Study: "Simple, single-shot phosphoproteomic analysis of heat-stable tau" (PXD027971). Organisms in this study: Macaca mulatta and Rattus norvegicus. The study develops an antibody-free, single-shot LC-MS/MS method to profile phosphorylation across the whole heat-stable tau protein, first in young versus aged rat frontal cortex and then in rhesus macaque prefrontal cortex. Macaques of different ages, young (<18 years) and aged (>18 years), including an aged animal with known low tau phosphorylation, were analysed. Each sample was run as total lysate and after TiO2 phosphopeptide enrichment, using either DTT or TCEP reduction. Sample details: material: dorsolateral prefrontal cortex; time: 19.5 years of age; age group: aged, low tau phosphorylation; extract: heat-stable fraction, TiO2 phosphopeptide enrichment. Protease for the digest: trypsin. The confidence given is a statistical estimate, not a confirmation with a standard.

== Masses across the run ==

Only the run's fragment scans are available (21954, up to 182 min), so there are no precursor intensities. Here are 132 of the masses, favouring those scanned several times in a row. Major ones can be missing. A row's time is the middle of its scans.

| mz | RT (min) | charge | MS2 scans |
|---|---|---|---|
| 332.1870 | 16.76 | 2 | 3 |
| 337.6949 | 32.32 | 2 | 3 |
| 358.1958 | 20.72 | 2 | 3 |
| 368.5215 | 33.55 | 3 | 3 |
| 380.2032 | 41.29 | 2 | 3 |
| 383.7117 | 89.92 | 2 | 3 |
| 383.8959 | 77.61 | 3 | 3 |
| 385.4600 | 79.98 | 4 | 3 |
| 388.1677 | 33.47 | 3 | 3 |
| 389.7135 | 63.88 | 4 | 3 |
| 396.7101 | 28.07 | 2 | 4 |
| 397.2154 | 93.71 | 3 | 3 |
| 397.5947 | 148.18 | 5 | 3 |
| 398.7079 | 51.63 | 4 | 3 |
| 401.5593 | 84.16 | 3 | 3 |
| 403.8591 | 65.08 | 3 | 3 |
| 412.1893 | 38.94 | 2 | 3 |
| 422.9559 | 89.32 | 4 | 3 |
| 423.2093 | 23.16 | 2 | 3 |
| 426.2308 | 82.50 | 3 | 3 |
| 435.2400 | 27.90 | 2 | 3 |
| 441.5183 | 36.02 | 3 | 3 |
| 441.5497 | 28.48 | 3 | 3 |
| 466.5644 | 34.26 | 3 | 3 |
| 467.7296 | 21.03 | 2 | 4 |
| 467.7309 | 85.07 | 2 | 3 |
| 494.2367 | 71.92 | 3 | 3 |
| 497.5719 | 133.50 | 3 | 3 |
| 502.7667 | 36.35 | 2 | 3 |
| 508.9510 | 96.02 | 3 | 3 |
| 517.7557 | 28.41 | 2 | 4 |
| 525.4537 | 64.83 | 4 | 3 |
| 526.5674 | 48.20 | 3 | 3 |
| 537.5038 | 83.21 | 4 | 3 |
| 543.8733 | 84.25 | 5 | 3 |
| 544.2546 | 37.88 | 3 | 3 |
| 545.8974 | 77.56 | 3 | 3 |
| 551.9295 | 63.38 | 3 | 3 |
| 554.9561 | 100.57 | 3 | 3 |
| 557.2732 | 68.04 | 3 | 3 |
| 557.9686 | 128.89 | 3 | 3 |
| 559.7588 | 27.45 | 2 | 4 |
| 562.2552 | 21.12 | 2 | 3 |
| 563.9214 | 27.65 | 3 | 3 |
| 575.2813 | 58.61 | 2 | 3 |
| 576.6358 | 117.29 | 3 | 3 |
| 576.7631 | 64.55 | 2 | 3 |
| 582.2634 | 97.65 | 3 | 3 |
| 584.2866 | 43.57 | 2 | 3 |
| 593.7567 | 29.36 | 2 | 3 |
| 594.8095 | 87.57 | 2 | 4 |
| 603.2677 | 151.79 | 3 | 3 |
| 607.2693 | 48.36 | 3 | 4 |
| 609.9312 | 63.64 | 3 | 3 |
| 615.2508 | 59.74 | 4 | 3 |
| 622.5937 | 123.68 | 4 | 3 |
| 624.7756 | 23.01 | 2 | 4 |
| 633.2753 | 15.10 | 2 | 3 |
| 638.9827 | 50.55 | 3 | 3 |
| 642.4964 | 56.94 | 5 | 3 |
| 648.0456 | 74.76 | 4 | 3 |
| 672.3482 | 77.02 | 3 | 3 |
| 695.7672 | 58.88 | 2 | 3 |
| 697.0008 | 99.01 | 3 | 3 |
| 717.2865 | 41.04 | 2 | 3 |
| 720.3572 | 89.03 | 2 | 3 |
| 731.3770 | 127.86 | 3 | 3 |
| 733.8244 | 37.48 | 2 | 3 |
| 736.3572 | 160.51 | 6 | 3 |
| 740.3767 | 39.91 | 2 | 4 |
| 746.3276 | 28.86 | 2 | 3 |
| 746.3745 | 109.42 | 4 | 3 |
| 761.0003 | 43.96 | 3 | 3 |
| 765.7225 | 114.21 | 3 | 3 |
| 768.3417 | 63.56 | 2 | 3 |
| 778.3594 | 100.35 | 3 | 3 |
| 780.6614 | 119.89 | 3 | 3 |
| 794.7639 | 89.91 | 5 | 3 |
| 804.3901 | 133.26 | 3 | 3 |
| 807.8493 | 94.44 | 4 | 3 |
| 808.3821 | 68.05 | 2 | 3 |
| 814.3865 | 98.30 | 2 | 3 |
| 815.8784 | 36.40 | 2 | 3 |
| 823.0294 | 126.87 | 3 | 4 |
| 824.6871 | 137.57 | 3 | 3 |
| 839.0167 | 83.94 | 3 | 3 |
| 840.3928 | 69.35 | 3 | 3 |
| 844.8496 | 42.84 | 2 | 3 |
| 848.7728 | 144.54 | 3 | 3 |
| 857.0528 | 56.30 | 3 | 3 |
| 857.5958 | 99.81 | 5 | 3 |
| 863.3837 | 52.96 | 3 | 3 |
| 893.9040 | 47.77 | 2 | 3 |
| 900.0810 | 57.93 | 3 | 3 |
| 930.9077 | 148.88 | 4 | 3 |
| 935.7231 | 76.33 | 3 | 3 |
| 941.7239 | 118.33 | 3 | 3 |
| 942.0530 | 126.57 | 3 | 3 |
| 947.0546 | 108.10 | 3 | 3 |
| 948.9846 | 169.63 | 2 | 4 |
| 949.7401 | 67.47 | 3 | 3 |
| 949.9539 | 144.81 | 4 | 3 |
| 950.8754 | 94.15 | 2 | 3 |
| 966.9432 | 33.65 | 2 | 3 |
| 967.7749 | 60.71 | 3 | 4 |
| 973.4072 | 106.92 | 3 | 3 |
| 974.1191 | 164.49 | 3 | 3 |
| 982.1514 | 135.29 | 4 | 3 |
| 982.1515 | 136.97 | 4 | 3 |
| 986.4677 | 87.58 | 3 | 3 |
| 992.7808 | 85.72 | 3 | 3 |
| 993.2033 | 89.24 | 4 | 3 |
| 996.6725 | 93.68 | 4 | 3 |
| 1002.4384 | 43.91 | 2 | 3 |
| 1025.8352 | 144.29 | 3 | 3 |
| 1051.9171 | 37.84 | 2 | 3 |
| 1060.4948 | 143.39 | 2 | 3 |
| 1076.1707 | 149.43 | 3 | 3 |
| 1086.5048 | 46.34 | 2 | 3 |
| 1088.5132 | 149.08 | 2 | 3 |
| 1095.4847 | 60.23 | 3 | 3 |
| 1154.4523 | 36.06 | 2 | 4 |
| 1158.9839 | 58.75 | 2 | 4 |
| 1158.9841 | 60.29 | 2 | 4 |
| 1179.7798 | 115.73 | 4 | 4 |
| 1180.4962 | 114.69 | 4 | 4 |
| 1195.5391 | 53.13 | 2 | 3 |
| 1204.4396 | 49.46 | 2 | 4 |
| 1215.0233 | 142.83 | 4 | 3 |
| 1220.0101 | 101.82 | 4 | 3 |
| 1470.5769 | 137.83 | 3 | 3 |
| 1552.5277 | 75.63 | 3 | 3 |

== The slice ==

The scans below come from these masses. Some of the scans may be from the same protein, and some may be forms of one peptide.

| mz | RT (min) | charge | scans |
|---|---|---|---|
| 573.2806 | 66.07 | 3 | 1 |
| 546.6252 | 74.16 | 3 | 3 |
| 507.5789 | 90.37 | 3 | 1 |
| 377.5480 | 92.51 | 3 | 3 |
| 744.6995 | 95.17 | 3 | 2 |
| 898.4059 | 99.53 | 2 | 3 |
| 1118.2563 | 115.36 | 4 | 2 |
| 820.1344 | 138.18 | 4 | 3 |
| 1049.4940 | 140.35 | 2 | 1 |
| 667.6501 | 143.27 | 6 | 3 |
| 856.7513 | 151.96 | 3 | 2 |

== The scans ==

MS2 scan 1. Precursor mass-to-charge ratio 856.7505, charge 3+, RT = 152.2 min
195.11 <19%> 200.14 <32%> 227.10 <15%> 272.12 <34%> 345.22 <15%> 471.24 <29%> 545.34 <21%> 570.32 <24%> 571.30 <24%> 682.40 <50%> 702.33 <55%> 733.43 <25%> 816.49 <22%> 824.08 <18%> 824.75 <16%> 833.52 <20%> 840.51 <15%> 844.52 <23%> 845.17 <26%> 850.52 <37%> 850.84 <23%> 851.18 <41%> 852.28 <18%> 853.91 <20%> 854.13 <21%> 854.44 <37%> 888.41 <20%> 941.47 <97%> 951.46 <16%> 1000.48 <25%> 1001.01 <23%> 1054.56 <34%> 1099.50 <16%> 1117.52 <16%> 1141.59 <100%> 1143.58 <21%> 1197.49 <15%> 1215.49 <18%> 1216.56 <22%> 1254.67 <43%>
Matches:
1. DGVAKVS[+79.9663]FEDSVISLSGDHSIIGR, 0.70
2. DGVAKVSFEDS[+79.9663]VISLSGDHSIIGR, 0.15
The fragments leave the site open.
Protein: Superoxide dismutase [Cu-Zn] (SOD1, Q8HXQ0)
Annotated peaks (first sequence):
  200.14 AK internal
  272.12 b3
  345.22 y3
  471.24 y9^2+
  545.34 y5
  570.32 b6
  571.30 y11^2+
  682.40 y6
  824.08 precursor-98^3+
  854.44 y8
  941.47 y9
  1054.56 y10
  1117.52 b11-98
  1141.59 y11
  1197.49 b11-18
  1215.49 b11
  1216.56 b12-98
  1254.67 y12

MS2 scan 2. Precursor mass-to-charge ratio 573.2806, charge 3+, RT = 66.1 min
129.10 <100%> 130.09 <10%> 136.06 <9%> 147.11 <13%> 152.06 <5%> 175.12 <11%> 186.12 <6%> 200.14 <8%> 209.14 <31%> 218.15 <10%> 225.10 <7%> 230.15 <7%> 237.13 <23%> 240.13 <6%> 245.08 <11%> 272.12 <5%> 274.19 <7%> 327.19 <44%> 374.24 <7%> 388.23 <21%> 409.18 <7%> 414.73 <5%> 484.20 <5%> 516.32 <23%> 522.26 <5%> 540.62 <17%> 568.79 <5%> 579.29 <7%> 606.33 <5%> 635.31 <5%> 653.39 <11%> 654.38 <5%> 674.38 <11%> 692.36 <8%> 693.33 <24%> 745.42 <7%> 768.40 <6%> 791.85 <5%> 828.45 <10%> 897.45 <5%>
Matches:
1. HVGDLGNVT[+79.9663]AGKDGVAK, 0.99
Protein: Superoxide dismutase [Cu-Zn] (SOD1, Q8HXQ0)
Annotated peaks:
  129.10 y1-18
  130.09 y1-17
  147.11 y1
  200.14 y2-18
  209.14 a2
  218.15 y2
  237.13 b2
  272.12 VGD internal
  374.24 y4
  409.18 b4
  414.73 y9-98^2+
  522.26 b5
  540.62 precursor-98^3+
  579.29 b6
  606.33 y13-98^2+
  674.38 y7
  692.36 y15-98^2+
  693.33 b7
  745.42 y8
  828.45 y9-98

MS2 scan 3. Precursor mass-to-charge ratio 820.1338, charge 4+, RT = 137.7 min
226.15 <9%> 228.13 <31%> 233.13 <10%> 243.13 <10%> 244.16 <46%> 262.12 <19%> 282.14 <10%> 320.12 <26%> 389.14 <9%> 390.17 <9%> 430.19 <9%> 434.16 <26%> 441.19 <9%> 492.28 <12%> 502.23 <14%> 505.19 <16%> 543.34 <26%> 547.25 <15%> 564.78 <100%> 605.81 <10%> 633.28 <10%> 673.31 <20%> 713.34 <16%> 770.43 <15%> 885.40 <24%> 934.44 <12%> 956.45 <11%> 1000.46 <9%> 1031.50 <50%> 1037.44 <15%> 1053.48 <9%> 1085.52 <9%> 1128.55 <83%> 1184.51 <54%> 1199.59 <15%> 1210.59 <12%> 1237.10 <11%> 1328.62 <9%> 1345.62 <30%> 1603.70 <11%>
Matches:
1. DGFNIEEPYEDKPDKTAEAPPSEEMTLPK, 0.90
Protein: Microtubule-associated protein (EGK_04746, G7N8T0)
Annotated peaks:
  226.15 y2-18
  228.13 NI internal
  243.13 IE internal
  244.16 y2
  262.12 FN internal
  282.14 PPS internal
  320.12 b3
  390.17 EPY internal
  434.16 b4
  505.19 PYED internal
  547.25 b5
  564.78 y10^2+
  633.28 PYEDK internal
  934.44 y8
  1031.50 y9
  1128.55 y10
  1199.59 y11

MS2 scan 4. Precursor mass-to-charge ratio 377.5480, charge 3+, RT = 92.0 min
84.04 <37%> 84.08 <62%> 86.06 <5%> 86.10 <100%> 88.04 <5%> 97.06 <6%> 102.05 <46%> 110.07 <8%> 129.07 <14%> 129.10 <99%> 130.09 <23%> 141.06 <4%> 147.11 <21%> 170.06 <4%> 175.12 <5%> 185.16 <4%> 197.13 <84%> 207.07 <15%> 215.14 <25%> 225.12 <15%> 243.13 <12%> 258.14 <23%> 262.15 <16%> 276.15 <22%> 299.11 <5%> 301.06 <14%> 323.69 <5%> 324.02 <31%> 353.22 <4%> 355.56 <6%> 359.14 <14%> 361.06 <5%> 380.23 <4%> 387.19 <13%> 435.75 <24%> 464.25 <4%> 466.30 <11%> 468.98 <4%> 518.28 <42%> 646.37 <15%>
Matches:
1. ELELKLEEK, 0.99
Protein: Microtubule-associated protein (EGK_04746, G7N8T0)
Annotated peaks:
  84.04 Imm-E-18
  84.08 Imm-K-17
  86.10 Imm-L/I
  102.05 a1
  129.10 y1-18
  130.09 y1-17
  147.11 y1
  215.14 a2
  225.12 b2-18
  243.13 b2
  258.14 y2-18
  276.15 y2
  323.69 y5^2+
  380.23 y6^2+
  387.19 y3-18
  435.75 y7-18^2+
  518.28 y4
  646.37 y5

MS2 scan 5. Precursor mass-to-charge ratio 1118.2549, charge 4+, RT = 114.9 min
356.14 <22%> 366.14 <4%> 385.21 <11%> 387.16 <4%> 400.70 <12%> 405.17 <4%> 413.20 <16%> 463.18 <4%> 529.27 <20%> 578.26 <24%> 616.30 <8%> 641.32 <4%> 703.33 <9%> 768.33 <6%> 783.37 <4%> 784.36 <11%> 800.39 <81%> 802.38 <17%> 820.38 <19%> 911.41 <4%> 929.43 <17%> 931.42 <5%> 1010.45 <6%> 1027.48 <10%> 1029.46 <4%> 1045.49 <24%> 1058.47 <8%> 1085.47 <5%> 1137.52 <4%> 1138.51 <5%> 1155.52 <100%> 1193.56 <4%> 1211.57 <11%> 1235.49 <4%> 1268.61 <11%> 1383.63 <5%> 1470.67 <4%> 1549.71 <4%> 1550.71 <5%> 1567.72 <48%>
Matches:
1. EFQTGKEPQPS[+79.9663]PPAQETGYSTLAQSYPSDLPEEPSSPQER, 0.70
2. EFQTGKEPQPSPPAQETGYS[+79.9663]TLAQSYPSDLPEEPSSPQER, 0.05
The fragments leave the site open.
Protein: Microtubule-associated protein (EGK_04746, G7N8T0), if the peptide is right
Annotated peaks (first sequence):
  356.14 PEE internal
  387.16 b3-18
  400.70 y7^2+
  405.17 b3
  413.20 PSDL internal
  463.18 YPSD internal
  529.27 y4
  578.26 y10^2+
  616.30 y5
  703.33 y6
  783.37 y7-17
  784.36 y14^2+
  800.39 y7
  820.38 b7
  911.41 y8-18
  929.43 y8
  1027.48 b9-18
  1045.49 b9
  1058.47 y9
  1138.51 y10-17
  1155.52 y10
  1211.57 b11-98
  1268.61 y11
  1383.63 y12
  1470.67 y13
  1549.71 y14-18
  1550.71 y14-18 M+1
  1567.72 y14

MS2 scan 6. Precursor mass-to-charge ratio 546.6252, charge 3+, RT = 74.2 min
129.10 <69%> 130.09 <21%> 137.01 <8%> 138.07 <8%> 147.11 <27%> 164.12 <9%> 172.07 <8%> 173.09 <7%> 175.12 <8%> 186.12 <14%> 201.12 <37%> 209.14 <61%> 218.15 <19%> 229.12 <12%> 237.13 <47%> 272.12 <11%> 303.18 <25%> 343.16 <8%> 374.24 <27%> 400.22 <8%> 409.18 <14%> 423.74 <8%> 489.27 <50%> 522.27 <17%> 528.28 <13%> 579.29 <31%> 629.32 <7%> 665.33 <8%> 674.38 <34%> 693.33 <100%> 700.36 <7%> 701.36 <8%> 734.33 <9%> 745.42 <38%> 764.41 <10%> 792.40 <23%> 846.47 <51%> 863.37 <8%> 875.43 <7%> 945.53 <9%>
Relative to scan 2, the neutral mass is about 79.97 Da lighter. The peaks in common include scan 2's b5, b6, b7, y1, y2, y4, y7 and y8.
Matches:
1. HVGDLGNVTAGKDGVAK, 0.99
Protein: Superoxide dismutase [Cu-Zn] (SOD1, Q8HXQ0)
Annotated peaks:
  129.10 y1-18
  130.09 y1-17
  147.11 y1
  172.07 GN internal
  173.09 TA internal
  186.12 GK internal
  201.12 y2-17
  209.14 a2
  218.15 y2
  229.12 DL internal
  237.13 b2
  272.12 VGD internal
  343.16 GDLG internal
  374.24 y4
  409.18 b4
  423.74 y9^2+
  489.27 y5
  522.27 b5
  579.29 b6
  665.33 a7
  674.38 y7
  693.33 b7
  701.36 y15^2+
  745.42 y8
  764.41 a8
  792.40 b8
  846.47 y9
  875.43 b9-18
  945.53 y10

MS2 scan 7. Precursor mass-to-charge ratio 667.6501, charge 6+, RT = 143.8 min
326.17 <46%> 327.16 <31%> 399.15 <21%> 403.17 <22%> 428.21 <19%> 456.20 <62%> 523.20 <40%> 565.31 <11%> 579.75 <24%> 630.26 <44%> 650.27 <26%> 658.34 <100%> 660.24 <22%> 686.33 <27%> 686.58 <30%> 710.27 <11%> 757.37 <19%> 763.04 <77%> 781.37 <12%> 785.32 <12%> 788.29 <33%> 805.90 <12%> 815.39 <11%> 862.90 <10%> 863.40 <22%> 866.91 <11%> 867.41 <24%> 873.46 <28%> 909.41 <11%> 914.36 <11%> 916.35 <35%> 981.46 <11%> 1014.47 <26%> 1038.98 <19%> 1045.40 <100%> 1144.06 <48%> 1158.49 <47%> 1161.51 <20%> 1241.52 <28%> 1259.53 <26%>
Matches:
1. MEFHDQQELTPSAAEPLDTKEEESEKQSKPGEDLK, 0.90
Protein: Microtubule-associated protein (EGK_04746, G7N8T0)
Annotated peaks:
  326.17 PLD internal
  327.16 PSAA internal
  399.15 PGED internal
  456.20 PSAAE internal
  523.20 b8^2+
  565.31 y10^2+
  579.75 b9^2+
  630.26 b10^2+
  658.34 y6
  660.24 b5
  763.04 y20^3+
  788.29 b6
  866.91 y15^2+
  873.46 y8
  916.35 b7
  981.46 y17^2+
  1038.98 y18^2+
  1045.40 b8
  1144.06 y20^2+
  1158.49 b9
  1241.52 b10-18
  1259.53 b10

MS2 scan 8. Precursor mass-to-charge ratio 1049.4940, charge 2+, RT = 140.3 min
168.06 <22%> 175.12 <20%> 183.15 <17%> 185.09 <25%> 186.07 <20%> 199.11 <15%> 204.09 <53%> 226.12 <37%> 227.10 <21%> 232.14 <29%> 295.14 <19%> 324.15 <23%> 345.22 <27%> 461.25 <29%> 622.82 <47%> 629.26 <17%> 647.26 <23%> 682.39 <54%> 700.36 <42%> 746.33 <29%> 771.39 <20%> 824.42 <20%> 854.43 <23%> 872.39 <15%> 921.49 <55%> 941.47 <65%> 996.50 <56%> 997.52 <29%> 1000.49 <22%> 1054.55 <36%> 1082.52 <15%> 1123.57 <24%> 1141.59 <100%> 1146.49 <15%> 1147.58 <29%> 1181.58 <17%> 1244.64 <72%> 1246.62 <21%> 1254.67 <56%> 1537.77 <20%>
Matches:
1. VSFEDS[+79.9663]VISLSGDHSIIGR, 0.90
2. VS[+79.9663]FEDSVISLSGDHSIIGR, 0.10
The fragments leave the site open.
Protein: Superoxide dismutase [Cu-Zn] (SOD1, Q8HXQ0)
Annotated peaks (first sequence):
  175.12 y1
  232.14 y2
  345.22 y3
  647.26 b6-98
  682.39 y6
  746.33 b7-98
  854.43 y8
  941.47 y9
  1000.49 precursor-98^2+
  1054.55 y10
  1123.57 y11-18
  1141.59 y11
  1254.67 y12
  1537.77 y15-98

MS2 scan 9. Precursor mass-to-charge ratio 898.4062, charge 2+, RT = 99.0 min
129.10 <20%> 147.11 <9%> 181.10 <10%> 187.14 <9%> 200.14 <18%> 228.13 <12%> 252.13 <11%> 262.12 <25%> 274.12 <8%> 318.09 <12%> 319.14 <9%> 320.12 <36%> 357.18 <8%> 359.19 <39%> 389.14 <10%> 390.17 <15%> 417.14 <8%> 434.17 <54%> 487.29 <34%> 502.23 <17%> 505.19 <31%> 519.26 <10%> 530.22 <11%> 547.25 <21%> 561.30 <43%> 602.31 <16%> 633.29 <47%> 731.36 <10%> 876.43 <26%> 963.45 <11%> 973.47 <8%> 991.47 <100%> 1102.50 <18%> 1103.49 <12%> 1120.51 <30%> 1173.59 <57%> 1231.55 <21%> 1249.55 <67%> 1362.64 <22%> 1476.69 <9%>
Relative to scan 3, this peptide measures about 1481.71 Da lighter. Recurring here: that scan's b3, b4 and b5.
Matches:
1. DGFNIEEPYEDKPDK, 0.99
Protein: Microtubule-associated protein (EGK_04746, G7N8T0)
Annotated peaks:
  129.10 y1-18
  147.11 y1
  200.14 NI-28 internal
  228.13 NI internal
  262.12 FN internal
  319.14 GFN internal
  320.12 b3
  357.18 NIE internal
  359.19 y3
  390.17 EPY internal
  417.14 b4-17
  434.17 b4
  487.29 y4
  505.19 PYED internal
  519.26 a5
  530.22 b5-17
  547.25 b5
  602.31 y5
  633.29 PYEDK internal
  731.36 y6
  973.47 y8-18
  991.47 y8
  1102.50 y9-18
  1103.49 y9-17
  1120.51 y9
  1231.55 y10-18
  1249.55 y10
  1362.64 y11
  1476.69 y12

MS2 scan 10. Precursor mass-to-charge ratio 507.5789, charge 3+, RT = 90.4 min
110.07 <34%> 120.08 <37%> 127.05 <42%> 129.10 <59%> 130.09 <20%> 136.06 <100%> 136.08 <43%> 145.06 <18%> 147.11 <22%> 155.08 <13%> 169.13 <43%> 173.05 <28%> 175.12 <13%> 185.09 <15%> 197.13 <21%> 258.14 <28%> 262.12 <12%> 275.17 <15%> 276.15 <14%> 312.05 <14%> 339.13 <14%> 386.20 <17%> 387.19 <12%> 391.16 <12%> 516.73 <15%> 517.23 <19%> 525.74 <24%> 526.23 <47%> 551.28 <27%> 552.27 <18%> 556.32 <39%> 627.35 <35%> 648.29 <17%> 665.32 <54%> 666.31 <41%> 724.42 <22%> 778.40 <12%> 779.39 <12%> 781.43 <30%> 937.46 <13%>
Matches:
1. GDSPVQGTIN[+0.9840]FEQK, 0.70
2. GDSPVQ[+0.9840]GTINFEQK, 0.05
The fragments leave the site open.
Protein: Superoxide dismutase [Cu-Zn] (SOD1, Q8HXQ0), if the peptide is right
Annotated peaks (first sequence):
  120.08 Imm-F
  129.10 y1-18
  130.09 y1-17
  145.06 a2
  147.11 y1
  173.05 b2
  258.14 y2-17
  275.17 y2
  339.13 b4-18
  386.20 y3-18
  387.19 y3-17
  551.28 y4
  648.29 y5-18
  666.31 y5
  779.39 y6
  937.46 y8

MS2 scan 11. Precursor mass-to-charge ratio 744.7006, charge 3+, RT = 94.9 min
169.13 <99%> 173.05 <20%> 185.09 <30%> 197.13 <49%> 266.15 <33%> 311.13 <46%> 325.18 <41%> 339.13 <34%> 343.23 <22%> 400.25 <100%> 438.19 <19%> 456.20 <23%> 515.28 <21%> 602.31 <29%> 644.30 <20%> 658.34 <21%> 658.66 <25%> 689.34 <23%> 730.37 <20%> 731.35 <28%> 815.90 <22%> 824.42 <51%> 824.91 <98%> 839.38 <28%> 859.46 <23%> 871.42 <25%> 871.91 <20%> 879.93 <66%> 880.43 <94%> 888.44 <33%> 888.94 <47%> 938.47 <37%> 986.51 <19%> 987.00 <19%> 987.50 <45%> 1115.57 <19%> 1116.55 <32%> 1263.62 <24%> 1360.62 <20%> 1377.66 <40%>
Matches:
1. GDSPVQGTINFEQKESN[+0.9840]GPVK, 0.99
Protein: Superoxide dismutase [Cu-Zn] (SOD1, Q8HXQ0)
Annotated peaks:
  169.13 PV-28 internal
  173.05 b2
  185.09 SP internal
  197.13 PV internal
  325.18 PVQ internal
  339.13 b4-18
  343.23 y3
  400.25 y4
  438.19 b5-18
  456.20 b5
  515.28 y5
  602.31 y6
  658.34 y18^3+
  689.34 y12^2+
  731.35 y7
  815.90 b15^2+
  824.91 y15^2+
  859.46 y8
  879.93 y16-18^2+
  880.43 y16-17^2+
  888.94 y16^2+
  938.47 y17^2+
  987.00 y18^2+
  987.50 y9
  1116.55 b11
  1263.62 y11
  1360.62 y12-17
  1377.66 y12

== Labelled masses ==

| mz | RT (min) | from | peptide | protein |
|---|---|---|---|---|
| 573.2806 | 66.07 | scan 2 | HVGDLGNVT[+79.9663]AGKDGVAK | SOD1 |
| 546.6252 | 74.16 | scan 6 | HVGDLGNVTAGKDGVAK | SOD1 |
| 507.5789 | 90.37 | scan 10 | GDSPVQGTIN[+0.9840]FEQK (uncertain) | SOD1, if the peptide is right |
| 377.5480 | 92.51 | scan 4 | ELELKLEEK | Microtubule-associated protein (G7N8T0) |
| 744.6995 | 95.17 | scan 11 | GDSPVQGTINFEQKESN[+0.9840]GPVK | SOD1 |
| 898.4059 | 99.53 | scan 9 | DGFNIEEPYEDKPDK | Microtubule-associated protein (G7N8T0) |
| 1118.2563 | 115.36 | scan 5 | EFQTGKEPQPS[+79.9663]PPAQETGYSTLAQSYPSDLPEEPSSPQER (uncertain) | Microtubule-associated protein (G7N8T0), if the peptide is right |
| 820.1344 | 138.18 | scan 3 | DGFNIEEPYEDKPDKTAEAPPSEEMTLPK | Microtubule-associated protein (G7N8T0) |
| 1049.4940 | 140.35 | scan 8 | VSFEDS[+79.9663]VISLSGDHSIIGR (site uncertain) | SOD1 |
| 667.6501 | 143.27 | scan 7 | MEFHDQQELTPSAAEPLDTKEEESEKQSKPGEDLK | Microtubule-associated protein (G7N8T0) |
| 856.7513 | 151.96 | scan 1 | DGVAKVS[+79.9663]FEDSVISLSGDHSIIGR (site uncertain) | SOD1 |

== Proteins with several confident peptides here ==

- Scans 1, 2, 6, 8 and 11: 4 peptides of Superoxide dismutase [Cu-Zn] (SOD1, Q8HXQ0). These scans cover residues 11-31 and 81-116 of its 154 residues. Scan 10 may belong here too.
- Scans 3, 4, 7 and 9: 4 peptides of Microtubule-associated protein (EGK_04746, G7N8T0). These scans cover residues 159-193, 364-392 and 439-447 of its 1827 residues. Scan 5 may belong here too.